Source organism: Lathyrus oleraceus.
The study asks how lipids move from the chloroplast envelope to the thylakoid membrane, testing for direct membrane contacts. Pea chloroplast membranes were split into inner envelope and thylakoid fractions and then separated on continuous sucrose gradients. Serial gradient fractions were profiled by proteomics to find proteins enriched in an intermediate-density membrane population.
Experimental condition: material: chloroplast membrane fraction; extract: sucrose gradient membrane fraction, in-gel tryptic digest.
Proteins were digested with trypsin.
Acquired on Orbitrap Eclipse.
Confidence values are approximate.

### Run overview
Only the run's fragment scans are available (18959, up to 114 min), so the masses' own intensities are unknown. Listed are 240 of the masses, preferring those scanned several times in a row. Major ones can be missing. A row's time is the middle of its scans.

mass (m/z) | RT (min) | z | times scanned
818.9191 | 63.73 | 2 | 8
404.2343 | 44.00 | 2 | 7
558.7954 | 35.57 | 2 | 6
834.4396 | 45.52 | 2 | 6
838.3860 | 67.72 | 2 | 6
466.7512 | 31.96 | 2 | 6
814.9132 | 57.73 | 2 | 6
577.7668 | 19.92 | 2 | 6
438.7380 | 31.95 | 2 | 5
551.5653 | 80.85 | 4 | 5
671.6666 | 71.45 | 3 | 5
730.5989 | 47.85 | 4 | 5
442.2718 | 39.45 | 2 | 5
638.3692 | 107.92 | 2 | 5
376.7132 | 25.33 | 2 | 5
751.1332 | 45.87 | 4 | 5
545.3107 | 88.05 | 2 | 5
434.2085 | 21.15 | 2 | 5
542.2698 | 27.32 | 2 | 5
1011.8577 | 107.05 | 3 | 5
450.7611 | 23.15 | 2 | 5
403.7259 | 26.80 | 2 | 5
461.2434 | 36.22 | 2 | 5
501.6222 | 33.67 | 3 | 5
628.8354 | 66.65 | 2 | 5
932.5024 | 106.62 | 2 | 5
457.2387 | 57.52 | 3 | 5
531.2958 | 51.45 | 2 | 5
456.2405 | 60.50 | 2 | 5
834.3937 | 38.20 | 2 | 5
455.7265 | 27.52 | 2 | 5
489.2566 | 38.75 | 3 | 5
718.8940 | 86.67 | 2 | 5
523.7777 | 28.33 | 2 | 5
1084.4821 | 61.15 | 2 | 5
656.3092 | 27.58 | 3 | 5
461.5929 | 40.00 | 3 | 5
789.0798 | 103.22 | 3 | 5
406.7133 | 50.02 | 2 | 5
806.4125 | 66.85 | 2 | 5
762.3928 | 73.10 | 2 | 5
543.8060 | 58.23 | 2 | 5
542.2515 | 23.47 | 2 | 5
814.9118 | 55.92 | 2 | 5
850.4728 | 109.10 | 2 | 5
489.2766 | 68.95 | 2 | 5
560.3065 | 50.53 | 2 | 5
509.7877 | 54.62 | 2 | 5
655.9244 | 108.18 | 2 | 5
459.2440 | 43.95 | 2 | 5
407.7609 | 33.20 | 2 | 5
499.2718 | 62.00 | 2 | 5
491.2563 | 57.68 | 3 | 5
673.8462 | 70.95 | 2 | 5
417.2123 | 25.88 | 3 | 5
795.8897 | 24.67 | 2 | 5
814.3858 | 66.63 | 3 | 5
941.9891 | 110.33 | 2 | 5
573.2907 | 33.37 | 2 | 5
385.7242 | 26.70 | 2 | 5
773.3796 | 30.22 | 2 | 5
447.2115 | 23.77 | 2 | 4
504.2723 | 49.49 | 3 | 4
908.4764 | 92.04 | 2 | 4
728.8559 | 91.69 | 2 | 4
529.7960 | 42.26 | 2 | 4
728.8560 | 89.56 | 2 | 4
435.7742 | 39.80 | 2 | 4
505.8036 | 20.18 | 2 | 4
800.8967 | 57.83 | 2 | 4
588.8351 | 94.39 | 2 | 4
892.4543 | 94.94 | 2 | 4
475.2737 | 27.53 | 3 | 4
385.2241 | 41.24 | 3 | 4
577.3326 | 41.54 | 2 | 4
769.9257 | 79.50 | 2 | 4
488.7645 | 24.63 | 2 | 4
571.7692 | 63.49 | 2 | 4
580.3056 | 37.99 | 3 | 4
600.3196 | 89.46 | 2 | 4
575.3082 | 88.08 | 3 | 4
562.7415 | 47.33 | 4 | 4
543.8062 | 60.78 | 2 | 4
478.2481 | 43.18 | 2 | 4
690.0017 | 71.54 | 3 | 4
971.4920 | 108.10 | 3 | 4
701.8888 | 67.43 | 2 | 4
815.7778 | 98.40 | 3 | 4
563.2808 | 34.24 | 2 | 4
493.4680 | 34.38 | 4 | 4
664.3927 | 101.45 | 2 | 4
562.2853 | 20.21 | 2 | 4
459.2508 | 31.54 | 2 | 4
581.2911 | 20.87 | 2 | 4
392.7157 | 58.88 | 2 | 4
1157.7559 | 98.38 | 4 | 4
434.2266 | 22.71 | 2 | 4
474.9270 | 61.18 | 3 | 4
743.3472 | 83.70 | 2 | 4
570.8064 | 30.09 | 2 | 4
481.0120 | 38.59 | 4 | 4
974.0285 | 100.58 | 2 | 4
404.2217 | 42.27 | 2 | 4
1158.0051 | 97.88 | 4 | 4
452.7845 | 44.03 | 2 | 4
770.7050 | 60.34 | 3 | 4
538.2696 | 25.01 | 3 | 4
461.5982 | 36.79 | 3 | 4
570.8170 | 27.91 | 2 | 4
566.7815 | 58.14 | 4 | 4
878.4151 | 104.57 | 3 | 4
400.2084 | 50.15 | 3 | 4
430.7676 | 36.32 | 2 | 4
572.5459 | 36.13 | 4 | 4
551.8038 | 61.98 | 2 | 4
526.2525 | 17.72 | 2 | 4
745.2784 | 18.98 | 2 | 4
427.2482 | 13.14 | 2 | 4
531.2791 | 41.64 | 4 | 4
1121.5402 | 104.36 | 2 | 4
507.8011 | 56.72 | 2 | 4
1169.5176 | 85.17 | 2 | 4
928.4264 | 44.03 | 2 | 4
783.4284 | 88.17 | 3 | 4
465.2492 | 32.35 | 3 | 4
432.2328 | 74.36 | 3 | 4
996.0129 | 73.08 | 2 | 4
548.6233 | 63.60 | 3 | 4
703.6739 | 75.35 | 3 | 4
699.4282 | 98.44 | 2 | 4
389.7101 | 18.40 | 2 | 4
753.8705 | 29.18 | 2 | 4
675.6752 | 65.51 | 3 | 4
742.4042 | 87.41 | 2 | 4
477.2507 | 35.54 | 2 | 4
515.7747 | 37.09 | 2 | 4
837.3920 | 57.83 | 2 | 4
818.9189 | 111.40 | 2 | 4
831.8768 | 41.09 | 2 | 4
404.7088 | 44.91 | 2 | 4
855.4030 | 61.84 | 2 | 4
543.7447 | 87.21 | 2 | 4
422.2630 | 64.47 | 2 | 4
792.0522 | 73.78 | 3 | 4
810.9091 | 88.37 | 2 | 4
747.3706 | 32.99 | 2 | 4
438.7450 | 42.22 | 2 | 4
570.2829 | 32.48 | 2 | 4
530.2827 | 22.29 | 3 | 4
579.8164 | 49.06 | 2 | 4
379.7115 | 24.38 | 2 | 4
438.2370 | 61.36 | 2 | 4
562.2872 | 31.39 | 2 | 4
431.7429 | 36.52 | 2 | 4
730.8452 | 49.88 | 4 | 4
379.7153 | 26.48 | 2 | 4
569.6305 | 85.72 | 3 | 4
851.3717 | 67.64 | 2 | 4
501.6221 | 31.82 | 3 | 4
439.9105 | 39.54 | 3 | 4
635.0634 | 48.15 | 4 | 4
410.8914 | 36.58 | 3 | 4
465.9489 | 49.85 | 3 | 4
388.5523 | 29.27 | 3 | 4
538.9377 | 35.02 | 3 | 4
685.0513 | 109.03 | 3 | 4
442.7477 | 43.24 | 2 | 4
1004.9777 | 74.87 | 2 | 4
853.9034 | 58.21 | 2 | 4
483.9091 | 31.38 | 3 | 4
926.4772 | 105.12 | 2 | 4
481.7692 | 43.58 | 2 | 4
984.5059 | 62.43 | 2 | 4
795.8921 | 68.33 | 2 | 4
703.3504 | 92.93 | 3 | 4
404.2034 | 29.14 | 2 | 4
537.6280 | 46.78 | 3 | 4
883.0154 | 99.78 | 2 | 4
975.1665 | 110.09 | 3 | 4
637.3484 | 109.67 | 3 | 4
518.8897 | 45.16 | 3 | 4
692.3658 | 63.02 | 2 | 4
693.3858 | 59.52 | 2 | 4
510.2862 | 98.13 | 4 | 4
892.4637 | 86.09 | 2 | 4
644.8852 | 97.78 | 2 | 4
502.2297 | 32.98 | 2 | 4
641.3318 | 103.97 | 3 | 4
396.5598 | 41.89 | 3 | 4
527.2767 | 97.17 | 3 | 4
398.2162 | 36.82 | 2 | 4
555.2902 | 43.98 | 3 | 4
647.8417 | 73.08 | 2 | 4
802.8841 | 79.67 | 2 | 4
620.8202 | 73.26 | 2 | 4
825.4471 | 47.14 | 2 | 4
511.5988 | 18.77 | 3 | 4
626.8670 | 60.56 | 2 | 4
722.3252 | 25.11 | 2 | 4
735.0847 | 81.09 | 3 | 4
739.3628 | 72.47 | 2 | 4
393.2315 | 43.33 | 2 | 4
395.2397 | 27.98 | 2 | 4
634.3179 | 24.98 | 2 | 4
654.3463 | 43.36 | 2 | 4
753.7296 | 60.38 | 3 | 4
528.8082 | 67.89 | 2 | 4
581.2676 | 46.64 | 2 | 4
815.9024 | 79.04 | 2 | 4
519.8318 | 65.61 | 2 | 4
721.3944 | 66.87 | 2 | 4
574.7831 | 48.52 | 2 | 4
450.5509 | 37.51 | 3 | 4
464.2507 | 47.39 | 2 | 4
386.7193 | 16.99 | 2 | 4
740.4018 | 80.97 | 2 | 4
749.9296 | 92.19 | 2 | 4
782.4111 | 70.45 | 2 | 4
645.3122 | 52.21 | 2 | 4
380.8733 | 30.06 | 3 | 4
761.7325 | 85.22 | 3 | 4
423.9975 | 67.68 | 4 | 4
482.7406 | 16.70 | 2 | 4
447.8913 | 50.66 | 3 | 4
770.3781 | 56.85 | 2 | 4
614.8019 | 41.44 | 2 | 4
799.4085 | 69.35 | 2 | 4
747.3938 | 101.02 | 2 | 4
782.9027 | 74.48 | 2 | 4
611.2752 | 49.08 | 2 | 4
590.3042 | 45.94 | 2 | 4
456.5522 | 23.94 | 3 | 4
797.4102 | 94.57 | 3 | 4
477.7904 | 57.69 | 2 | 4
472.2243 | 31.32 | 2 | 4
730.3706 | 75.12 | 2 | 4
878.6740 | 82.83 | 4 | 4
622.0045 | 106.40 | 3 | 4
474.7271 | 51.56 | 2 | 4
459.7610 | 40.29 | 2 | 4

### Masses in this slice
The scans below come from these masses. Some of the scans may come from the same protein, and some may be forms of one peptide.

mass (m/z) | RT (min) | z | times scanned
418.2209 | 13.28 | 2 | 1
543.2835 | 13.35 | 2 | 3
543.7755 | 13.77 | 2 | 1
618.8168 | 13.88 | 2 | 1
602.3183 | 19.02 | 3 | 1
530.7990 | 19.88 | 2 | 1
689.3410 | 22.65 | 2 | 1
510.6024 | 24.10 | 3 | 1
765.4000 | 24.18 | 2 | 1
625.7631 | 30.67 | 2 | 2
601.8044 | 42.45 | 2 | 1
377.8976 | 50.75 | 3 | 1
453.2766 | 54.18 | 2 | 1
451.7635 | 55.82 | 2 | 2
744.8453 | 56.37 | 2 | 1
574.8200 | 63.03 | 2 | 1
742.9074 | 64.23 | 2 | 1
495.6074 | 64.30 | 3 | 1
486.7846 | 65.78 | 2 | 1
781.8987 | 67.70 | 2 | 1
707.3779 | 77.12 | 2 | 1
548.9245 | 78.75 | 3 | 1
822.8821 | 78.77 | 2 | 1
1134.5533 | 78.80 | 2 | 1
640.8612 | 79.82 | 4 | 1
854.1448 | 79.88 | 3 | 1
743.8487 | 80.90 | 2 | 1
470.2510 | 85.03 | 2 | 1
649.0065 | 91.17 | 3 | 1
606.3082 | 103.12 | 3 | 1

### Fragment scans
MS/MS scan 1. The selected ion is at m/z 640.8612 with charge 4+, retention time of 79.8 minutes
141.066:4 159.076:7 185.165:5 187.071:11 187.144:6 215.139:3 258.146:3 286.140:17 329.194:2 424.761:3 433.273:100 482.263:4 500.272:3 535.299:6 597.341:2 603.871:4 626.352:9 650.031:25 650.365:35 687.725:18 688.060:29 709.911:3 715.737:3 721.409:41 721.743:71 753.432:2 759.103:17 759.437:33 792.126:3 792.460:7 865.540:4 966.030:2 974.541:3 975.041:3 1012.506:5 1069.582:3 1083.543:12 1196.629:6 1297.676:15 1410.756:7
Interpretation: GEVITIASTNRPDILDPALVRPGR
Posterior probability: 90%
Could also be: -
Source protein: Inactive ATP-dependent zinc metalloprotease FTSHI 2 (KIW84_058165, A0A9D5APW6)
Labelled peaks: 329.19 -> y3+, 865.54 -> y8+, 433.27 -> y8++, 603.87 -> y11++, 709.91 -> y13++, 597.34 -> y16+++, 626.35 -> y17+++, 974.54 -> y18++, 650.03 -> y18+++, 687.73 -> y19+++, 721.41 -> y20+++, 759.10 -> y21+++, 792.13 -> y22+++, 187.07 -> b2+, 286.14 -> b3+, 500.27 -> b5+, 424.76 -> y8-NH3++, 966.03 -> y18-NH3++, 482.26 -> b5-H2O+, 159.08 -> a2+, 258.15 -> a3+, 187.14 -> internal IT-CO, 215.14 -> internal IT, 650.37 -> y18+++ M+1, 688.06 -> y19+++ M+1, 721.74 -> y20+++ M+1, 759.44 -> y21+++ M+1, 792.46 -> y22+++ M+1, 975.04 -> y18++ M+1

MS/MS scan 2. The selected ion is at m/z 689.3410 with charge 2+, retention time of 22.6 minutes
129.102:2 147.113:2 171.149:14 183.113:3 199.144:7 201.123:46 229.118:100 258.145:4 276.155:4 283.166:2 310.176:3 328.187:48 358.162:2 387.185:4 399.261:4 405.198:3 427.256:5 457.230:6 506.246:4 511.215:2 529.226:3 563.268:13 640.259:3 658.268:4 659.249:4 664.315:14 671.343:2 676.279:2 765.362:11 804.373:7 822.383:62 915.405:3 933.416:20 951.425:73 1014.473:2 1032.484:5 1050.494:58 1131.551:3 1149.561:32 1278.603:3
Interpretation: VEVVEGTTGTEEK
Posterior probability: 99%
Could also be: -
Source protein: Dehydrin (KIW84_050139, A0A9D5AE83)
Labelled peaks: 147.11 -> y1+, 276.16 -> y2+, 405.20 -> y3+, 506.25 -> y4+, 563.27 -> y5+, 664.32 -> y6+, 765.36 -> y7+, 822.38 -> y8+, 951.43 -> y9+, 1050.49 -> y10+, 1149.56 -> y11+, 1278.60 -> y12+, 229.12 -> b2+, 328.19 -> b3+, 427.26 -> b4+, 129.10 -> y1-H2O+, 258.15 -> y2-H2O+, 387.19 -> y3-H2O+, 804.37 -> y8-H2O+, 933.42 -> y9-H2O+, 1032.48 -> y10-H2O+, 1131.55 -> y11-H2O+, 310.18 -> b3-H2O+, 201.12 -> a2+, 399.26 -> a4+, 171.15 -> internal VV-CO, 199.14 -> internal VV, 457.23 -> internal EVVE

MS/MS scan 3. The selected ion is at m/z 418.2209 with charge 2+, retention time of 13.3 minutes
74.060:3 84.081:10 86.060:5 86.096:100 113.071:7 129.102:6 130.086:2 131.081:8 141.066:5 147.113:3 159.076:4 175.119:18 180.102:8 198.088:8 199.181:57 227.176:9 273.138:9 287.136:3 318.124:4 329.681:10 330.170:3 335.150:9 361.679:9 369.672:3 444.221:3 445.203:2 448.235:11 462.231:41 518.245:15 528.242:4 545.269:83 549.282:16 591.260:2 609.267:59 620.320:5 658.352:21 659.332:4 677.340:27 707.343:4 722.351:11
Interpretation: IIM[Oxidation]GTER
Posterior probability: 99%
Could also be: -
Source protein: Ftsh-like protease (ftsh11, Q6A167)
Labelled peaks: 175.12 -> y1+, 462.23 -> y4+, 609.27 -> y5+, 722.35 -> y6+, 361.68 -> y6++, 227.18 -> b2+, 287.14 -> y2-NH3+, 444.22 -> y4-H2O+, 445.20 -> y4-NH3+, 545.27 -> y5-CH4SO+, 591.26 -> y5-H2O+, 658.35 -> y6-CH4SO+, 329.68 -> y6-CH4SO++, 199.18 -> a2+, 74.06 -> immonium T, 86.10 -> immonium L/I
Probable second peptide in the scan: GTGATLC[Carbamidomethyl]R (2+), giving 159.08 -> b2+, 335.15 -> y2+, 448.24 -> y3+, 549.28 -> y4+, 620.32 -> y5+, 677.34 -> y6+

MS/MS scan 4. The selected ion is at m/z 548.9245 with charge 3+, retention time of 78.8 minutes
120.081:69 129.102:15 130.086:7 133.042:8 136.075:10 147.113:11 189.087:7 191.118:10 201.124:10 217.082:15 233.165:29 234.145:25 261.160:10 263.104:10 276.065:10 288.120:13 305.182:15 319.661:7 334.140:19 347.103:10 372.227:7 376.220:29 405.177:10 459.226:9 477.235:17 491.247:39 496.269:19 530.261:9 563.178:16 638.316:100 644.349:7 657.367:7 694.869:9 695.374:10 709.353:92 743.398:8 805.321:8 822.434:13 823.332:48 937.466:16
Interpretation: FLSEAC[Carbamidomethyl]DLAFDAASK
Posterior probability: 99%
Could also be: -
Source protein: Small ribosomal subunit protein uS2c (rps2, P08241)
Labelled peaks: 147.11 -> y1+, 234.15 -> y2+, 305.18 -> y3+, 376.22 -> y4+, 491.25 -> y5+, 638.32 -> y6+, 319.66 -> y6++, 709.35 -> y7+, 822.43 -> y8+, 937.47 -> y9+, 261.16 -> b2+, 477.24 -> b4+, 823.33 -> b7+, 129.10 -> y1-H2O+, 130.09 -> y1-NH3+, 459.23 -> b4-H2O+, 530.26 -> b5-H2O+, 805.32 -> b7-H2O+, 233.17 -> a2+, 189.09 -> internal SE-CO, 201.12 -> internal LS, 217.08 -> internal SE, 263.10 -> internal FD, 276.07 -> internal C[Carbamidomethyl]D, 288.12 -> internal SEA, 334.14 -> internal AFD, 347.10 -> internal AC[Carbamidomethyl]D, 405.18 -> internal AFDA, 120.08 -> immonium F, 133.04 -> immonium C(cam)

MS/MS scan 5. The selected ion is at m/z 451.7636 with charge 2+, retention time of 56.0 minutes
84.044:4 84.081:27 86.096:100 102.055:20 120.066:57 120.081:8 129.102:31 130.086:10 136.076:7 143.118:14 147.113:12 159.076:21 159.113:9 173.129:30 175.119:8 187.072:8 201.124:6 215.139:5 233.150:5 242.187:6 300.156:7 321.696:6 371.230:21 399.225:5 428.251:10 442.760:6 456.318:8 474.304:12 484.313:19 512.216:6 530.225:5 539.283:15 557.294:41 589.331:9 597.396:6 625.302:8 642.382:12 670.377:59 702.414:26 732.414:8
Interpretation: DALKEIIT
Posterior probability: 99%
Could also be: -
Source protein: Epimerase protein SDR39U1 chloroplastic (KIW84_074170, A0A9D4ZWI0)
Labelled peaks: 120.07 -> y1+, 233.15 -> y2+, 187.07 -> b2+, 300.16 -> b3+, 428.25 -> b4+, 557.29 -> b5+, 670.38 -> b6+, 102.06 -> y1-H2O+, 215.14 -> y2-H2O+, 539.28 -> b5-H2O+, 159.08 -> a2+, 642.38 -> a6+, 442.76 -> p-H2O++, 242.19 -> internal LK, 371.23 -> internal LKE, 484.31 -> internal LKEI, 84.04 -> immonium E-H2O, 84.08 -> immonium K-NH3, 86.10 -> immonium L/I

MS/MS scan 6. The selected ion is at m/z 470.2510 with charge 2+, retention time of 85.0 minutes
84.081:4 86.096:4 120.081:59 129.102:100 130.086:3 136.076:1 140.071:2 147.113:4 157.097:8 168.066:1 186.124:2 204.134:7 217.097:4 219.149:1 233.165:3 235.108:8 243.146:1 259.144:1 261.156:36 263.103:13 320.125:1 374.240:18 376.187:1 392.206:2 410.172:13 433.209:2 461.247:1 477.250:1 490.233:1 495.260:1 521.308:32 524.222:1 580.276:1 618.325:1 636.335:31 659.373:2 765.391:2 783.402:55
Interpretation: GVFDFLGGK
Posterior probability: 99%
Could also be: -
Source protein: Dehydrin (KIW84_050139, A0A9D5AE83)
Labelled peaks: 147.11 -> y1+, 204.13 -> y2+, 261.16 -> y3+, 374.24 -> y4+, 521.31 -> y5+, 636.34 -> y6+, 783.40 -> y7+, 392.21 -> y7++, 157.10 -> b2+, 130.09 -> y1-NH3+, 186.12 -> y2-H2O+, 243.15 -> y3-H2O+, 618.33 -> y6-H2O+, 765.39 -> y7-H2O+, 129.10 -> a2+, 461.25 -> p-H2O++, 235.11 -> internal FD-CO, 263.10 -> internal FD, 376.19 -> internal DFL, 410.17 -> internal FDF, 433.21 -> internal DFLG, 84.08 -> immonium K-NH3, 86.10 -> immonium L/I, 120.08 -> immonium F

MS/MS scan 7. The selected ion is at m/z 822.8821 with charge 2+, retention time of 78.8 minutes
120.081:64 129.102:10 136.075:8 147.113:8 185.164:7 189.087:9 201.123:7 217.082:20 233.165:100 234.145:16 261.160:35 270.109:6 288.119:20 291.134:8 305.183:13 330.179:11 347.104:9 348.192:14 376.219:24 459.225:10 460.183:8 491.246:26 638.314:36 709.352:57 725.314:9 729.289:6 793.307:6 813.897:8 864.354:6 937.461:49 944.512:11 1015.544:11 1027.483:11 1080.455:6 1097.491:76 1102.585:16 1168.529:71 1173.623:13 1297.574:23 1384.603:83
Same neutral mass as scan 4, at another charge and at about the same time. The peaks in common include scan 4's y1+, y2+, y3+, y4+, y5+, y6+, y7+ and y9+.
Interpretation: FLSEAC[Carbamidomethyl]DLAFDAASK
Posterior probability: 99%
Could also be: -
Source protein: Small ribosomal subunit protein uS2c (rps2, P08241)
Labelled peaks: 147.11 -> y1+, 234.15 -> y2+, 305.18 -> y3+, 376.22 -> y4+, 491.25 -> y5+, 638.31 -> y6+, 709.35 -> y7+, 937.46 -> y9+, 1097.49 -> y10+, 1168.53 -> y11+, 1297.57 -> y12+, 1384.60 -> y13+, 261.16 -> b2+, 348.19 -> b3+, 129.10 -> y1-H2O+, 330.18 -> b3-H2O+, 459.23 -> b4-H2O+, 233.17 -> a2+, 189.09 -> internal SE-CO, 201.12 -> internal LS, 217.08 -> internal SE, 270.11 -> internal SEA-H2O, 288.12 -> internal SEA, 347.10 -> internal AC[Carbamidomethyl]D, 460.18 -> internal AC[Carbamidomethyl]DL, 120.08 -> immonium F

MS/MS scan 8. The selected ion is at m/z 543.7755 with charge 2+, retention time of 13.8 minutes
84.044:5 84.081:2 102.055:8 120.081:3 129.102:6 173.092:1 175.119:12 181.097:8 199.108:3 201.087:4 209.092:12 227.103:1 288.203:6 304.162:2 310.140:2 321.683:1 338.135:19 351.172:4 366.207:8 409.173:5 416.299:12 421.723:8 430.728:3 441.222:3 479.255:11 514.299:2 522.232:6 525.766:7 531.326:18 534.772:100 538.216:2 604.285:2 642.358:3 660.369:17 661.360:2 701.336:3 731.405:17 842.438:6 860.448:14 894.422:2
Interpretation: Q[Deamidated]PEAEDKIR
Posterior probability: 99%
Could also be: -
Source protein: ATP synthase subunit alpha (KIW84_076814, A0A9D5A1N3)
Labelled peaks: 175.12 -> y1+, 288.20 -> y2+, 416.30 -> y3+, 531.33 -> y4+, 660.37 -> y5+, 731.41 -> y6+, 366.21 -> y6++, 860.45 -> y7+, 430.73 -> y7++, 479.26 -> y8++, 227.10 -> b2+, 514.30 -> y4-NH3+, 642.36 -> y5-H2O+, 321.68 -> y5-H2O++, 842.44 -> y7-H2O+, 421.72 -> y7-H2O++, 209.09 -> b2-H2O+, 338.14 -> b3-H2O+, 409.17 -> b4-H2O+, 538.22 -> b5-H2O+, 894.42 -> b8-H2O+, 102.06 -> a1+, 199.11 -> a2+, 534.77 -> p-H2O++, 173.09 -> internal EA-CO, 201.09 -> internal EA, 84.04 -> immonium E-H2O, 84.08 -> immonium K-NH3

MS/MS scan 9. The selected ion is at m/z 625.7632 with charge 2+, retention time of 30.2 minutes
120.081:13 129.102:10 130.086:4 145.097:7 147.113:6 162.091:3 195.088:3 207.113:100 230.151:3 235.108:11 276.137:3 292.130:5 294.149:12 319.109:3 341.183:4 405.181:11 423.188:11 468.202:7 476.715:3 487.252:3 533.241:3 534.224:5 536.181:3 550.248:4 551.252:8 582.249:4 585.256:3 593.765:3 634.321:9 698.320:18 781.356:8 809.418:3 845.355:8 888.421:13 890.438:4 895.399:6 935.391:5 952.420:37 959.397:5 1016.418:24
Interpretation: SFGNM[Oxidation]FQEM[Oxidation]K
Posterior probability: 99%
Could also be: -
Source protein: Uncharacterized protein (KIW84_052904, A0A9D4WRB0)
Labelled peaks: 147.11 -> y1+, 294.15 -> y2+, 423.19 -> y3+, 551.25 -> y4+, 698.32 -> y5+, 845.36 -> y6+, 959.40 -> y7+, 1016.42 -> y8+, 582.25 -> y9++, 235.11 -> b2+, 292.13 -> b3+, 129.10 -> y1-H2O+, 130.09 -> y1-NH3+, 230.15 -> y2-CH4SO+, 276.14 -> y2-H2O+, 405.18 -> y3-H2O+, 487.25 -> y4-CH4SO+, 533.24 -> y4-H2O+, 534.22 -> y4-NH3+, 634.32 -> y5-CH4SO+, 781.36 -> y6-CH4SO+, 895.40 -> y7-CH4SO+, 952.42 -> y8-CH4SO+, 550.25 -> y9-CH4SO++, 536.18 -> b5-NH3+, 207.11 -> a2+, 593.77 -> p-CH4SO++, 319.11 -> internal GNM[Oxidation], 120.08 -> immonium F

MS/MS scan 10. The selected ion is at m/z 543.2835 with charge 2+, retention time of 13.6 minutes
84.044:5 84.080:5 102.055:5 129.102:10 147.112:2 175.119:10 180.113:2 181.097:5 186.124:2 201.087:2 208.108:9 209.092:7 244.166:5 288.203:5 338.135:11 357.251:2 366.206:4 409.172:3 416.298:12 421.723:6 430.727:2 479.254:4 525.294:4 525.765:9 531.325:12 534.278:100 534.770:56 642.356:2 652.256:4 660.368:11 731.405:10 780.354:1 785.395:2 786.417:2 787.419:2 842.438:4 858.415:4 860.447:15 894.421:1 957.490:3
Relative to scan 8, this peptide measures about 0.98 Da lighter. The peaks in common include that scan's y3+, y4+, y5+, y6+, y6++, y7+, y7++ and y8++.
Interpretation: QPEAEDKIR
Posterior probability: 99%
Could also be: -
Source protein: ATP synthase subunit alpha (KIW84_076814, A0A9D5A1N3)
Labelled peaks: 175.12 -> y1+, 288.20 -> y2+, 416.30 -> y3+, 531.33 -> y4+, 660.37 -> y5+, 731.41 -> y6+, 366.21 -> y6++, 860.45 -> y7+, 430.73 -> y7++, 479.25 -> y8++, 642.36 -> y5-H2O+, 842.44 -> y7-H2O+, 421.72 -> y7-H2O++, 208.11 -> b2-H2O+, 209.09 -> b2-NH3+, 338.14 -> b3-NH3+, 409.17 -> b4-NH3+, 652.26 -> b6-H2O+, 780.35 -> b7-H2O+, 894.42 -> b8-NH3+, 534.28 -> p-H2O++, 534.77 -> p-NH3++, 201.09 -> internal EA, 84.04 -> immonium E-H2O, 84.08 -> immonium K-NH3, 102.06 -> immonium E

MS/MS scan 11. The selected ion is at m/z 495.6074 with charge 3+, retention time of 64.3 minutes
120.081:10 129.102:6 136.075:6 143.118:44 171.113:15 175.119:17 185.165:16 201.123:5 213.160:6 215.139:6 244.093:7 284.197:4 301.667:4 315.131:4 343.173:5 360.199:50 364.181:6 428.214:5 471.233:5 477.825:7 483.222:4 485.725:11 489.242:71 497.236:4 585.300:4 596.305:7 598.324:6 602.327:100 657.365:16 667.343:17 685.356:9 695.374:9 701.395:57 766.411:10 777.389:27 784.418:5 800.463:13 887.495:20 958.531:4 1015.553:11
Interpretation: AVLGEGASVVLEGQR
Posterior probability: 99%
Could also be: -
Source protein: Epimerase protein SDR39U1 chloroplastic (KIW84_074170, A0A9D4ZWI0)
Labelled peaks: 175.12 -> y1+, 360.20 -> y3+, 489.24 -> y4+, 602.33 -> y5+, 301.67 -> y5++, 701.40 -> y6+, 800.46 -> y7+, 887.50 -> y8+, 958.53 -> y9+, 1015.55 -> y10+, 171.11 -> b2+, 284.20 -> b3+, 598.32 -> b7+, 685.36 -> b8+, 784.42 -> b9+, 343.17 -> y3-NH3+, 471.23 -> y4-H2O+, 585.30 -> y5-NH3+, 667.34 -> b8-H2O+, 766.41 -> b9-H2O+, 143.12 -> a2+, 185.17 -> internal VL-CO, 213.16 -> internal VL, 244.09 -> internal GEG, 315.13 -> internal EGQ, 428.21 -> internal LEGQ

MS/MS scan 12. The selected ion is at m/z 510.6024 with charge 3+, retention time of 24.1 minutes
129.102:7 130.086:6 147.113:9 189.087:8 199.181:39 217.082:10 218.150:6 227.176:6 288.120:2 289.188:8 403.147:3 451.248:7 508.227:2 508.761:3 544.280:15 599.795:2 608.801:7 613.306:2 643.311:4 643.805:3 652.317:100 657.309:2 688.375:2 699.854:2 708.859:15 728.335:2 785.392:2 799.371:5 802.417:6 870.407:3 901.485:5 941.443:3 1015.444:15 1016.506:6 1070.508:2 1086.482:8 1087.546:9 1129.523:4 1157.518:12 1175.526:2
Interpretation: LISEADVNRQDAAK
Posterior probability: 99%
Could also be: -
Source protein: Ftsh-like protease (ftsh11, Q6A167)
Labelled peaks: 147.11 -> y1+, 218.15 -> y2+, 289.19 -> y3+, 688.38 -> y6+, 802.42 -> y7+, 901.49 -> y8+, 451.25 -> y8++, 1016.51 -> y9+, 508.76 -> y9++, 1087.55 -> y10+, 544.28 -> y10++, 608.80 -> y11++, 652.32 -> y12++, 708.86 -> y13++, 227.18 -> b2+, 129.10 -> y1-H2O+, 130.09 -> y1-NH3+, 785.39 -> y7-NH3+, 599.80 -> y11-H2O++, 643.31 -> y12-H2O++, 643.81 -> y12-NH3++, 699.85 -> y13-H2O++, 199.18 -> a2+, 189.09 -> internal SE-CO, 217.08 -> internal SE, 288.12 -> internal SEA, 403.15 -> internal SEAD

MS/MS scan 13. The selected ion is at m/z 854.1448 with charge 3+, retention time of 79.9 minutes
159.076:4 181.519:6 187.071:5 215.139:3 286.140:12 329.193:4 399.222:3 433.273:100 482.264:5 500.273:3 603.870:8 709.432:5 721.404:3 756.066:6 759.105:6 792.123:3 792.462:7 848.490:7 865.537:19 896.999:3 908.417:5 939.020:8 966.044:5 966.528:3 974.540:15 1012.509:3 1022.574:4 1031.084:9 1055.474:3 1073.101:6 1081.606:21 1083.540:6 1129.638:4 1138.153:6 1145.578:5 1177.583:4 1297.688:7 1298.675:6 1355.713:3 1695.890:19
Same neutral mass as scan 1, at another charge and at about the same time. Shared peaks include scan 1's b5+, y3+, y8+, y8++, y11++, y18++, y21+++ and y22+++.
Interpretation: GEVITIASTNRPDILDPALVRPGR
Posterior probability: 90%
Could also be: -
Source protein: Inactive ATP-dependent zinc metalloprotease FTSHI 2 (KIW84_058165, A0A9D5APW6)
Labelled peaks: 329.19 -> y3+, 865.54 -> y8+, 433.27 -> y8++, 603.87 -> y11++, 939.02 -> y17++, 974.54 -> y18++, 1031.08 -> y19++, 1081.61 -> y20++, 1138.15 -> y21++, 759.11 -> y21+++, 792.12 -> y22+++, 187.07 -> b2+, 286.14 -> b3+, 399.22 -> b4+, 500.27 -> b5+, 1695.89 -> b16+, 1022.57 -> y19-NH3++, 1073.10 -> y20-NH3++, 1129.64 -> y21-NH3++, 482.26 -> b5-H2O+, 159.08 -> a2+, 215.14 -> internal IT, 792.46 -> y22+++ M+1

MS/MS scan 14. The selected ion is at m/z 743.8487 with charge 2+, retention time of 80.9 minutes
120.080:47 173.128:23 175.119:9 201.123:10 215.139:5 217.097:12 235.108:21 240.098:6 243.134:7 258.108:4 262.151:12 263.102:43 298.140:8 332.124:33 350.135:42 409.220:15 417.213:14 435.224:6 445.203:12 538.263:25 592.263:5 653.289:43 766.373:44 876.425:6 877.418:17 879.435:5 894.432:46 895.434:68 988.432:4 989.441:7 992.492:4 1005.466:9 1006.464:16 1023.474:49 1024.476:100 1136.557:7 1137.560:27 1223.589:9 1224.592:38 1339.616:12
Interpretation: unidentified
Part of the spectrum fits: FDSLEQLDEFSR (2+), giving 175.12 -> y1+, 262.15 -> y2+, 263.10 -> b2+, 350.14 -> b3+, 409.22 -> y3+, 538.26 -> y4+, 592.26 -> b5+, 653.29 -> y5+, 766.37 -> y6+, 894.43 -> y7+, 1023.47 -> y8+, 1136.56 -> y9+, 1223.59 -> y10+

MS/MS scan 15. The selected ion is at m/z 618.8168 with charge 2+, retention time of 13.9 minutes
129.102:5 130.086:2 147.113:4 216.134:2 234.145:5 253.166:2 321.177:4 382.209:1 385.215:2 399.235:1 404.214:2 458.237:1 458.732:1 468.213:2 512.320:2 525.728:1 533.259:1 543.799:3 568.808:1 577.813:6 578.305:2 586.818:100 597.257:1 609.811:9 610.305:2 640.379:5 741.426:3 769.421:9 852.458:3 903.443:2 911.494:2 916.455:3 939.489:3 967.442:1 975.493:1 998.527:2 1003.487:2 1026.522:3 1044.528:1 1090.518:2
Interpretation: LRELQEM[Oxidation]SSK
Posterior probability: 99%
Could also be: -
Source protein: Inactive ATP-dependent zinc metalloprotease FTSHI 2 (KIW84_058165, A0A9D5APW6)
Labelled peaks: 147.11 -> y1+, 234.15 -> y2+, 321.18 -> y3+, 468.21 -> y4+, 597.26 -> y5+, 967.44 -> y8+, 399.24 -> b3+, 512.32 -> b4+, 640.38 -> b5+, 769.42 -> b6+, 385.22 -> b6++, 916.46 -> b7+, 458.73 -> b7++, 1003.49 -> b8+, 1090.52 -> b9+, 129.10 -> y1-H2O+, 130.09 -> y1-NH3+, 216.13 -> y2-H2O+, 404.21 -> y4-CH4SO+, 533.26 -> y5-CH4SO+, 903.44 -> y8-CH4SO+, 253.17 -> b2-NH3+, 382.21 -> b3-NH3+, 852.46 -> b7-CH4SO+, 939.49 -> b8-CH4SO+, 1026.52 -> b9-CH4SO+, 741.43 -> a6+, 975.49 -> a8+, 586.82 -> p-CH4SO++, 609.81 -> p-H2O++, 610.31 -> p-NH3++

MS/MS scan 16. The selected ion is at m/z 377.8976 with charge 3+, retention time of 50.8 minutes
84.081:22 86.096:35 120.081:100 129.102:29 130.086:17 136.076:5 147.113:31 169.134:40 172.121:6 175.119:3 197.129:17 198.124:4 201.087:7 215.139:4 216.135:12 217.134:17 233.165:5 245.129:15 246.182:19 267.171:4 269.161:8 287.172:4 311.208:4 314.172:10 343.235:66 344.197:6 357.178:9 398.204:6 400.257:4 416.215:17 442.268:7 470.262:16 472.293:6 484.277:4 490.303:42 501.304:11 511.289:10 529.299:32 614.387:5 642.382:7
Interpretation: SKAELIFPVK
Posterior probability: 99%
Could also be: -
Source protein: Epimerase protein SDR39U1 chloroplastic (KIW84_074170, A0A9D4ZWI0)
Labelled peaks: 147.11 -> y1+, 246.18 -> y2+, 343.24 -> y3+, 172.12 -> y3++, 490.30 -> y4+, 216.14 -> b2+, 287.17 -> b3+, 416.22 -> b4+, 529.30 -> b5+, 642.38 -> b6+, 129.10 -> y1-H2O+, 130.09 -> y1-NH3+, 472.29 -> y4-H2O+, 198.12 -> b2-H2O+, 269.16 -> b3-H2O+, 398.20 -> b4-H2O+, 511.29 -> b5-H2O+, 501.30 -> a5+, 614.39 -> a6+, 169.13 -> internal PV-CO, 197.13 -> internal PV, 201.09 -> internal AE, 217.13 -> internal FP-CO, 245.13 -> internal FP, 314.17 -> internal AEL, 344.20 -> internal FPV, 442.27 -> internal KAEL, 84.08 -> immonium K-NH3, 86.10 -> immonium L/I, 120.08 -> immonium F

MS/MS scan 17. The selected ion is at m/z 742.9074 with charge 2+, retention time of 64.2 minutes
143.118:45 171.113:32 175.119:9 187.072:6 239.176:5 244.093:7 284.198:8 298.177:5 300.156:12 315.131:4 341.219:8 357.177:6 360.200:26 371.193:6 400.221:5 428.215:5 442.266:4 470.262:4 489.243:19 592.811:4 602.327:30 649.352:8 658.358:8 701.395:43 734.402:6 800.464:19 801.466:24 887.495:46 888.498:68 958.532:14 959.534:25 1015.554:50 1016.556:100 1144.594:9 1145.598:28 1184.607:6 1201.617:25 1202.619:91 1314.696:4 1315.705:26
Same neutral mass as scan 11, in a different charge state and at about the same time. Recurring here: scan 11's y3+, y4+, y5+, y6+, y7+, y8+, y9+ and y10+.
Interpretation: AVLGEGASVVLEGQR
Posterior probability: 99%
Could also be: -
Source protein: Epimerase protein SDR39U1 chloroplastic (KIW84_074170, A0A9D4ZWI0)
Labelled peaks: 175.12 -> y1+, 360.20 -> y3+, 489.24 -> y4+, 602.33 -> y5+, 701.40 -> y6+, 800.46 -> y7+, 887.50 -> y8+, 958.53 -> y9+, 1015.55 -> y10+, 1144.59 -> y11+, 1201.62 -> y12+, 1314.70 -> y13+, 171.11 -> b2+, 284.20 -> b3+, 341.22 -> b4+, 470.26 -> b5+, 143.12 -> a2+, 442.27 -> a5+, 187.07 -> internal GE, 244.09 -> internal GEG, 300.16 -> internal LGE, 315.13 -> internal EGQ, 357.18 -> internal LGEG, 428.22 -> internal LEGQ

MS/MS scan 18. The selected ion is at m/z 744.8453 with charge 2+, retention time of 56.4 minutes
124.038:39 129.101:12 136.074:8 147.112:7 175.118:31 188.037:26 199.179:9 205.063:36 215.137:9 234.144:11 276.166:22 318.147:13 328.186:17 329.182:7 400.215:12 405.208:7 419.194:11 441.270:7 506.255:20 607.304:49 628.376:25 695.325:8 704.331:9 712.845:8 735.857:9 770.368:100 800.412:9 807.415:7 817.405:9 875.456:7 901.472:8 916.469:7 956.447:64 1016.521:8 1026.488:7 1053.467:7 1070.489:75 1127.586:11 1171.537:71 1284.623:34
Interpretation: GM[Oxidation]LTNWYTTETR
Posterior probability: 99%
Could also be: -
Source protein: Small ribosomal subunit protein uS2c (rps2, P08241)
Labelled peaks: 175.12 -> y1+, 276.17 -> y2+, 405.21 -> y3+, 506.26 -> y4+, 607.30 -> y5+, 770.37 -> y6+, 956.45 -> y7+, 1070.49 -> y8+, 1171.54 -> y9+, 1284.62 -> y10+, 205.06 -> b2+, 318.15 -> b3+, 419.19 -> b4+, 1053.47 -> y8-NH3+, 712.85 -> p-CH4SO++, 215.14 -> internal LT, 329.18 -> internal LTN, 136.07 -> immonium Y

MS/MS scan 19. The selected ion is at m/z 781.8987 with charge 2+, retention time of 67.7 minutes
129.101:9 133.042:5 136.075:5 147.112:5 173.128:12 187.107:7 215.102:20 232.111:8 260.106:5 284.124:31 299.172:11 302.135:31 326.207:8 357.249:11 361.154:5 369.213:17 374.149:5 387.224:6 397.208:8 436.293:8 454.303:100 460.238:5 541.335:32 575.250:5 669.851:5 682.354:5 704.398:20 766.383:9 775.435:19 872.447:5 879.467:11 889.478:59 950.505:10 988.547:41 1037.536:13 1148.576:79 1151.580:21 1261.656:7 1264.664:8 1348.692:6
Interpretation: VDSIC[Carbamidomethyl]VNAYSPPLK
Posterior probability: 99%
Could also be: -
Source protein: Inactive ATP-dependent zinc metalloprotease FTSHI 2 (KIW84_058165, A0A9D5APW6)
Labelled peaks: 147.11 -> y1+, 357.25 -> y3+, 454.30 -> y4+, 541.34 -> y5+, 704.40 -> y6+, 775.44 -> y7+, 889.48 -> y8+, 988.55 -> y9+, 1148.58 -> y10+, 1261.66 -> y11+, 1348.69 -> y12+, 215.10 -> b2+, 302.14 -> b3+, 575.25 -> b5+, 129.10 -> y1-H2O+, 436.29 -> y4-H2O+, 872.45 -> y8-NH3+, 284.12 -> b3-H2O+, 397.21 -> b4-H2O+, 187.11 -> a2+, 232.11 -> internal C[Carbamidomethyl]V-CO, 260.11 -> internal C[Carbamidomethyl]V, 361.15 -> internal SIC[Carbamidomethyl], 374.15 -> internal C[Carbamidomethyl]VN, 133.04 -> immonium C(cam), 136.08 -> immonium Y
Probable second peptide in the scan: IGQLNSAINNIYSR (2+), giving 299.17 -> b3+, 766.38 -> y6+, 879.47 -> y7+, 950.51 -> y8+, 1037.54 -> y9+, 1151.58 -> y10+, 1264.66 -> y11+

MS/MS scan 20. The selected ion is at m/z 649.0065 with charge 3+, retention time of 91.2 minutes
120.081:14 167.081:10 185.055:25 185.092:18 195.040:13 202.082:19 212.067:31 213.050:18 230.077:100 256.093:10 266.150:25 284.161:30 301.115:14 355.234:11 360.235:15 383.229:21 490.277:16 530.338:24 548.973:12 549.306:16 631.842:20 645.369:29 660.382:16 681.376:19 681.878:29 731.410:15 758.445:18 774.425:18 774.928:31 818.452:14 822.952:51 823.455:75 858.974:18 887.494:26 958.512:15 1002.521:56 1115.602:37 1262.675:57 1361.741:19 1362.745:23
Interpretation: DNAPSVVFIDELDAVGRK
Posterior probability: 99%
Could also be: -
Source protein: Inactive ATP-dependent zinc metalloprotease FTSHI 2 (KIW84_058165, A0A9D5APW6)
Labelled peaks: 360.24 -> y3+, 530.34 -> y5+, 645.37 -> y6+, 758.45 -> y7+, 887.49 -> y8+, 1002.52 -> y9+, 1115.60 -> y10+, 1262.68 -> y11+, 631.84 -> y11++, 1361.74 -> y12+, 681.38 -> y12++, 774.43 -> y14++, 822.95 -> y15++, 548.97 -> y15+++, 230.08 -> b2+, 301.12 -> b3+, 549.31 -> y10-H2O++, 212.07 -> b2-H2O+, 213.05 -> b2-NH3+, 202.08 -> a2+, 167.08 -> internal PS-H2O, 185.09 -> internal PS, 266.15 -> internal PSV-H2O, 284.16 -> internal PSV, 383.23 -> internal PSVV, 120.08 -> immonium F, 681.88 -> y12++ M+1, 774.93 -> y14++ M+1, 823.46 -> y15++ M+1, 1362.75 -> y12+ M+1

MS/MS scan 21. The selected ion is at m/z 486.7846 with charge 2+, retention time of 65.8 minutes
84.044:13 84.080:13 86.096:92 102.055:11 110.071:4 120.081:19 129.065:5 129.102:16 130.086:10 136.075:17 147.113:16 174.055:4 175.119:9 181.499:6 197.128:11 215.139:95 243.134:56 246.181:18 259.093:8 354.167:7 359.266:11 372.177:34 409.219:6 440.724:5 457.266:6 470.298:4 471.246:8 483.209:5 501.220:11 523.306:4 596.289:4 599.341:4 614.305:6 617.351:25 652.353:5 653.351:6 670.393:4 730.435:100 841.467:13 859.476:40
Interpretation: LELEEIVK
Posterior probability: 99%
Could also be: -
Source protein: Inactive ATP-dependent zinc metalloprotease FTSHI 2 (KIW84_058165, A0A9D5APW6)
Labelled peaks: 147.11 -> y1+, 246.18 -> y2+, 359.27 -> y3+, 617.35 -> y5+, 730.44 -> y6+, 859.48 -> y7+, 243.13 -> b2+, 614.31 -> b5+, 129.10 -> y1-H2O+, 130.09 -> y1-NH3+, 470.30 -> y4-H2O+, 599.34 -> y5-H2O+, 841.47 -> y7-H2O+, 596.29 -> b5-H2O+, 215.14 -> a2+, 259.09 -> internal EE, 354.17 -> internal ELE-H2O, 372.18 -> internal ELE, 471.25 -> internal EEIV, 501.22 -> internal ELEE, 84.04 -> immonium E-H2O, 84.08 -> immonium K-NH3, 86.10 -> immonium L/I, 102.06 -> immonium E

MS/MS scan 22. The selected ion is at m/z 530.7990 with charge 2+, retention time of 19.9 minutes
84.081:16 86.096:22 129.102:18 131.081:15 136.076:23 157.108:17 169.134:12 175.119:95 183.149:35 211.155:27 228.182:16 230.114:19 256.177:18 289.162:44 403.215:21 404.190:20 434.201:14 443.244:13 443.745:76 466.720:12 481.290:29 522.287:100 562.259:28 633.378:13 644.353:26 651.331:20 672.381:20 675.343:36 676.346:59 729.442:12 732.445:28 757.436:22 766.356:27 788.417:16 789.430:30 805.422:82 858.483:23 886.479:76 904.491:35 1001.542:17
Interpretation: RVPQYLER
Posterior probability: 99%
Could also be: -
Source protein: Inactive ATP-dependent zinc metalloprotease FTSHI 2 (KIW84_058165, A0A9D5APW6)
Labelled peaks: 175.12 -> y1+, 805.42 -> y6+, 403.22 -> y6++, 904.49 -> y7+, 256.18 -> b2+, 481.29 -> b4+, 644.35 -> b5+, 757.44 -> b6+, 886.48 -> b7+, 443.75 -> b7++, 157.11 -> y1-H2O+, 228.18 -> a2+, 729.44 -> a6+, 858.48 -> a7+, 522.29 -> p-NH3++, 86.10 -> immonium L/I, 136.08 -> immonium Y

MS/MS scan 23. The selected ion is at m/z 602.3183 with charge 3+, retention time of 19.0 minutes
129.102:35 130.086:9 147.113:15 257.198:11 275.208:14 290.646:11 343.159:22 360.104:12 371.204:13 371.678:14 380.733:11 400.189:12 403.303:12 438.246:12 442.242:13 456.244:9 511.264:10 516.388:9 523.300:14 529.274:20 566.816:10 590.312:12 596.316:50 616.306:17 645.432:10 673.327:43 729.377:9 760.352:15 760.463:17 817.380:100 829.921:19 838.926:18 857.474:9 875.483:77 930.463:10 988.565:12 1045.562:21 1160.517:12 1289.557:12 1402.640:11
Interpretation: none found

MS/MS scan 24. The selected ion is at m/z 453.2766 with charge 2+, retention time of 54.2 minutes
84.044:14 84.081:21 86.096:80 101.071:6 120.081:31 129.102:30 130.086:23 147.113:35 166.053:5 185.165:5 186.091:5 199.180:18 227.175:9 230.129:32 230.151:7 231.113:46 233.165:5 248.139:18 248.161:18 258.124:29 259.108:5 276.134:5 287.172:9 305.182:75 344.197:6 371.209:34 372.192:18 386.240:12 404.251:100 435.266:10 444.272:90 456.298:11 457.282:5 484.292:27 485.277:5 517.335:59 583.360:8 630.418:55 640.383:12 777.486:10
Interpretation: QFLIVGTK
Posterior probability: 99%
Could also be: -
Source protein: Small ribosomal subunit protein uS2c (rps2, P08241)
Labelled peaks: 147.11 -> y1+, 248.16 -> y2+, 305.18 -> y3+, 404.25 -> y4+, 517.34 -> y5+, 630.42 -> y6+, 777.49 -> y7+, 276.13 -> b2+, 129.10 -> y1-H2O+, 130.09 -> y1-NH3+, 230.15 -> y2-H2O+, 287.17 -> y3-H2O+, 386.24 -> y4-H2O+, 258.12 -> b2-H2O+, 259.11 -> b2-NH3+, 371.21 -> b3-H2O+, 372.19 -> b3-NH3+, 484.29 -> b4-H2O+, 485.28 -> b4-NH3+, 583.36 -> b5-H2O+, 640.38 -> b6-H2O+, 101.07 -> a1+, 248.14 -> a2+, 444.27 -> p-H2O++, 199.18 -> internal LI-CO, 227.18 -> internal LI, 84.04 -> immonium Q-NH3, 84.08 -> immonium K-NH3, 86.10 -> immonium L/I, 120.08 -> immonium F

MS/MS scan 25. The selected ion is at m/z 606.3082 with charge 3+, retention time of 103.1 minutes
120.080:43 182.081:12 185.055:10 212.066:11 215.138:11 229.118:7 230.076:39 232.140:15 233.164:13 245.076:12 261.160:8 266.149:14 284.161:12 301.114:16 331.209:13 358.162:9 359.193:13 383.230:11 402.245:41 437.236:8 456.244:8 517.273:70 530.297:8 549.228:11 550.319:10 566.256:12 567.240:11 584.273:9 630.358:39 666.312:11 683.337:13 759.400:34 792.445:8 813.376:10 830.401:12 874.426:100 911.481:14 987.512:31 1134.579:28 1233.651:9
Compared with scan 20, the neutral mass is about 128.09 Da lighter. Shared peaks include scan 20's b2+ and b3+. Moved by the same mass: scan 20's y3+ to 232.14 (y2+ here), y5+ to 402.25 (y4+ here), y6+ to 517.27 (y5+ here), y7+ to 630.36 (y6+ here), y8+ to 759.40 (y7+ here).
Interpretation: DNAPSVVFIDELDAVGR
Posterior probability: 99%
Could also be: -
Source protein: Inactive ATP-dependent zinc metalloprotease FTSHI 2 (KIW84_058165, A0A9D5APW6)
Labelled peaks: 232.14 -> y2+, 331.21 -> y3+, 402.25 -> y4+, 517.27 -> y5+, 630.36 -> y6+, 759.40 -> y7+, 874.43 -> y8+, 987.51 -> y9+, 1134.58 -> y10+, 1233.65 -> y11+, 230.08 -> b2+, 301.11 -> b3+, 584.27 -> b6+, 683.34 -> b7+, 830.40 -> b8+, 212.07 -> b2-H2O+, 566.26 -> b6-H2O+, 567.24 -> b6-NH3+, 666.31 -> b7-NH3+, 813.38 -> b8-NH3+, 229.12 -> internal ID, 233.16 -> internal FI-CO, 245.08 -> internal DE, 261.16 -> internal FI, 266.15 -> internal PSV-H2O, 284.16 -> internal PSV, 358.16 -> internal IDE, 383.23 -> internal PSVV, 530.30 -> internal PSVVF, 120.08 -> immonium F
Probable second peptide in the scan: EIPPELILPDNILPDK (3+), giving 359.19 -> y3+, 437.24 -> b4+, 792.45 -> b7+, 911.48 -> y8+

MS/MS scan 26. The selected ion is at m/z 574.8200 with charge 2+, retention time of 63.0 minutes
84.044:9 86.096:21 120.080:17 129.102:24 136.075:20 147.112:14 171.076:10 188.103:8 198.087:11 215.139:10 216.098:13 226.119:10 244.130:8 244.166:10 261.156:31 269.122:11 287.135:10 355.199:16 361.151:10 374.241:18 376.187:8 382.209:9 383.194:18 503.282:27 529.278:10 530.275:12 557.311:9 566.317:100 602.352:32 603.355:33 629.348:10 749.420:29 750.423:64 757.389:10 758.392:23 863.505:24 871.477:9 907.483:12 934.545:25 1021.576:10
Interpretation: QSALFVELNK
Posterior probability: 99%
Could also be: -
Source protein: Ftsh-like protease (ftsh11, Q6A167)
Labelled peaks: 147.11 -> y1+, 261.16 -> y2+, 374.24 -> y3+, 503.28 -> y4+, 602.35 -> y5+, 749.42 -> y6+, 216.10 -> b2+, 287.14 -> b3+, 129.10 -> y1-H2O+, 244.13 -> y2-NH3+, 198.09 -> b2-H2O+, 269.12 -> b3-H2O+, 382.21 -> b4-H2O+, 383.19 -> b4-NH3+, 529.28 -> b5-H2O+, 757.39 -> b7-H2O+, 188.10 -> a2+, 376.19 -> internal FVE, 84.04 -> immonium E-H2O, 86.10 -> immonium L/I, 120.08 -> immonium F

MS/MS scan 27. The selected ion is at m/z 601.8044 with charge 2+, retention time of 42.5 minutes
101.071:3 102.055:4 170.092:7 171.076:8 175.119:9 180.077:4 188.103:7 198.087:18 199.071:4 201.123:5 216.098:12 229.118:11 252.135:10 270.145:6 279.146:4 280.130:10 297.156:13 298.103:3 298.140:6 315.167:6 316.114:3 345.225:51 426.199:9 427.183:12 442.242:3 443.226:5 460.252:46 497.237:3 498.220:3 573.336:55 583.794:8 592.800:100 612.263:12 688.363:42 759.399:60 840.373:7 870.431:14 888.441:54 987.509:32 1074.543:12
Interpretation: DIQSADVGEIR
Posterior probability: 70%
Could also be: DISQADVGEIR (prob. 25%)
These differ by one swap of neighbours.
Source protein: DUF7745 domain-containing protein (KIW84_055746, A0A9D4WYS4), if the peptide is right
Labelled peaks (first sequence): 175.12 -> y1+, 573.34 -> y5+, 688.36 -> y6+, 759.40 -> y7+, 229.12 -> b2+, 426.20 -> b4-H2O+, 427.18 -> b4-NH3+, 497.24 -> b5-H2O+, 498.22 -> b5-NH3+, 612.26 -> b6-H2O+, 201.12 -> a2+, 592.80 -> p-H2O++, 188.10 -> internal QS-CO, 198.09 -> internal QS-H2O, 216.10 -> internal QS, 101.07 -> immonium Q, 102.06 -> immonium E

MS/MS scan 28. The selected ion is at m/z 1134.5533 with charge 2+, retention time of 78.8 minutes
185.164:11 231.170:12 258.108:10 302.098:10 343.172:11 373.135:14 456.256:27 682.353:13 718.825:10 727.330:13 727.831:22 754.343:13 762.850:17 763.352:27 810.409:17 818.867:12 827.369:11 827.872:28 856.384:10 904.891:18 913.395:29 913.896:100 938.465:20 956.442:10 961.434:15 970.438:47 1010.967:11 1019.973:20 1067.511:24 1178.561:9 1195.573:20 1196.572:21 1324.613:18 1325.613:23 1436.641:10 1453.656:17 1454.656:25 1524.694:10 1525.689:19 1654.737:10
Interpretation: EGRLPEQQEQEEAEGDLVLV
Posterior probability: 99%
Could also be: -
Source protein: Ftsh-like protease (ftsh11, Q6A167)
Labelled peaks: 231.17 -> y2+, 343.17 -> b3+, 456.26 -> b4+, 682.35 -> b6+, 810.41 -> b7+, 938.47 -> b8+, 1067.51 -> b9+, 1195.57 -> b10+, 1324.61 -> b11+, 1453.66 -> b12+, 727.33 -> b12++, 1524.69 -> b13+, 762.85 -> b13++, 827.37 -> b14++, 913.40 -> b16++, 1436.64 -> b12-NH3+, 754.34 -> b13-NH3++, 1010.97 -> b18-NH3++, 258.11 -> internal EQ, 302.10 -> internal EGD, 373.14 -> internal AEGD, 727.83 -> b12++ M+1, 763.35 -> b13++ M+1, 1196.57 -> b10+ M+1, 1325.61 -> b11+ M+1, 1454.66 -> b12+ M+1

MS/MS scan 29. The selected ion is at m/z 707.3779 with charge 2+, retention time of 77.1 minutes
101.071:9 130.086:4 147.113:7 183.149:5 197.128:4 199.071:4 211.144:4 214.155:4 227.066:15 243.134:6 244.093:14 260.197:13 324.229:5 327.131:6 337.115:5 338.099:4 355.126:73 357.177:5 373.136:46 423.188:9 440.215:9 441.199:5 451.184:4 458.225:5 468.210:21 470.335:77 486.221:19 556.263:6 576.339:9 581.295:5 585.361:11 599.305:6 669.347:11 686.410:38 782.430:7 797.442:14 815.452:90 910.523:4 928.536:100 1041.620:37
Interpretation: unassigned

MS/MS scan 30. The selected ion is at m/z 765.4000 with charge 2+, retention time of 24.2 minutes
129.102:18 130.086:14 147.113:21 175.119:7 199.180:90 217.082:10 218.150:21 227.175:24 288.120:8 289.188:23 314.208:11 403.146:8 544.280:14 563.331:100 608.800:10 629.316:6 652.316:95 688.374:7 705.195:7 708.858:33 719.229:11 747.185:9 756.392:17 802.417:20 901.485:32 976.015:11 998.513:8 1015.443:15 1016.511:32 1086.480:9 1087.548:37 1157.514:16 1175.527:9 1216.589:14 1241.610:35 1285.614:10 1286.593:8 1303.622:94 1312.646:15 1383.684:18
Same neutral mass as scan 12, at another charge and at about the same time. Recurring here: scan 12's y7+, y8+, y9+, y10+, y10++, y11++, y12++ and y13++.
Interpretation: LISEADVNRQDAAK
Posterior probability: 99%
Could also be: -
Source protein: Ftsh-like protease (ftsh11, Q6A167)
Labelled peaks: 147.11 -> y1+, 218.15 -> y2+, 289.19 -> y3+, 688.37 -> y6+, 802.42 -> y7+, 901.49 -> y8+, 1016.51 -> y9+, 1087.55 -> y10+, 544.28 -> y10++, 1216.59 -> y11+, 608.80 -> y11++, 1303.62 -> y12+, 652.32 -> y12++, 708.86 -> y13++, 227.18 -> b2+, 314.21 -> b3+, 629.32 -> b6+, 1241.61 -> b11+, 1312.65 -> b12+, 1383.68 -> b13+, 129.10 -> y1-H2O+, 130.09 -> y1-NH3+, 1285.61 -> y12-H2O+, 1286.59 -> y12-NH3+, 199.18 -> a2+, 756.39 -> p-H2O++, 217.08 -> internal SE, 288.12 -> internal SEA, 403.15 -> internal SEAD

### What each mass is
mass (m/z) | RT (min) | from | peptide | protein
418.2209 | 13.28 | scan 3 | IIM[Oxidation]GTER | ftsh11
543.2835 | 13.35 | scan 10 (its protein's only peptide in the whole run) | QPEAEDKIR | ATP synthase subunit alpha (A0A9D5A1N3) (rests on one peptide)
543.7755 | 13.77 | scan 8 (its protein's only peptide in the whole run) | Q[Deamidated]PEAEDKIR | ATP synthase subunit alpha (A0A9D5A1N3) (rests on one peptide)
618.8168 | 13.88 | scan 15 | LRELQEM[Oxidation]SSK | Inactive ATP-dependent zinc metalloprotease FTSHI 2 (A0A9D5APW6)
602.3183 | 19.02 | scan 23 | unknown | -
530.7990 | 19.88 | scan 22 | RVPQYLER | Inactive ATP-dependent zinc metalloprotease FTSHI 2 (A0A9D5APW6)
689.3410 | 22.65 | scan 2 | VEVVEGTTGTEEK | Dehydrin (A0A9D5AE83)
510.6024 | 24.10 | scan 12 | LISEADVNRQDAAK | ftsh11
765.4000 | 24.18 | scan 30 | LISEADVNRQDAAK | ftsh11
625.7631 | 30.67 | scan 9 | SFGNM[Oxidation]FQEM[Oxidation]K | Uncharacterized protein (A0A9D4WRB0)
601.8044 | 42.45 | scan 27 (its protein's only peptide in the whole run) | DIQSADVGEIR (uncertain) | DUF7745 domain-containing protein (A0A9D4WYS4), if the peptide is right (rests on one peptide)
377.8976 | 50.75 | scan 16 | SKAELIFPVK | Epimerase protein SDR39U1 chloroplastic (A0A9D4ZWI0)
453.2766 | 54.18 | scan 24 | QFLIVGTK | rps2
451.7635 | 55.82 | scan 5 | DALKEIIT | Epimerase protein SDR39U1 chloroplastic (A0A9D4ZWI0)
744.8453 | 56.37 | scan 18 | GM[Oxidation]LTNWYTTETR | rps2
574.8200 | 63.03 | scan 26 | QSALFVELNK | ftsh11
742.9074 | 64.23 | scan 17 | AVLGEGASVVLEGQR | Epimerase protein SDR39U1 chloroplastic (A0A9D4ZWI0)
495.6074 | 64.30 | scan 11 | AVLGEGASVVLEGQR | Epimerase protein SDR39U1 chloroplastic (A0A9D4ZWI0)
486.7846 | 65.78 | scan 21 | LELEEIVK | Inactive ATP-dependent zinc metalloprotease FTSHI 2 (A0A9D5APW6)
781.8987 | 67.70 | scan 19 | VDSIC[Carbamidomethyl]VNAYSPPLK | Inactive ATP-dependent zinc metalloprotease FTSHI 2 (A0A9D5APW6)
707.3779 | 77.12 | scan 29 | unknown | -
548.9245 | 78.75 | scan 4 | FLSEAC[Carbamidomethyl]DLAFDAASK | rps2
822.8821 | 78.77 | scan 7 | FLSEAC[Carbamidomethyl]DLAFDAASK | rps2
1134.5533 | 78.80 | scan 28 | EGRLPEQQEQEEAEGDLVLV | ftsh11
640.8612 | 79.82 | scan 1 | GEVITIASTNRPDILDPALVRPGR | Inactive ATP-dependent zinc metalloprotease FTSHI 2 (A0A9D5APW6)
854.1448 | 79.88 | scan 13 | GEVITIASTNRPDILDPALVRPGR | Inactive ATP-dependent zinc metalloprotease FTSHI 2 (A0A9D5APW6)
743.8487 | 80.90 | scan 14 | unknown | -
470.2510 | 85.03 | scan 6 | GVFDFLGGK | Dehydrin (A0A9D5AE83)
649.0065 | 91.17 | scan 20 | DNAPSVVFIDELDAVGRK | Inactive ATP-dependent zinc metalloprotease FTSHI 2 (A0A9D5APW6)
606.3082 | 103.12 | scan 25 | DNAPSVVFIDELDAVGR | Inactive ATP-dependent zinc metalloprotease FTSHI 2 (A0A9D5APW6)

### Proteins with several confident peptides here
- Scans 1, 13, 15, 19, 20, 21, 22 and 25: 7 peptides of Inactive ATP-dependent zinc metalloprotease FTSHI 2 (KIW84_058165, A0A9D5APW6). These scans cover residues 187-200, 411-418, 435-442, 515-532, 562-585 and 872-881 of its 888 residues.
- Scans 2 and 6: 2 peptides of Dehydrin (KIW84_050139, A0A9D5AE83). These scans cover residues 26-34 and 122-134 of its 216 residues.
- Scans 3, 12, 26, 28 and 30: 4 peptides of Ftsh-like protease (ftsh11, Q6A167). These scans cover residues 157-180, 576-582 and 767-786 of its 786 residues.
- Scans 4, 7, 18 and 24: 3 peptides of Small ribosomal subunit protein uS2c (rps2, P08241). These scans cover residues 53-67, 70-77 and 103-114 of its 236 residues.
- Scans 5, 11, 16 and 17: 3 peptides of Epimerase protein SDR39U1 chloroplastic (KIW84_074170, A0A9D4ZWI0). These scans cover residues 82-91, 308-322 and 342-349 of its 349 residues.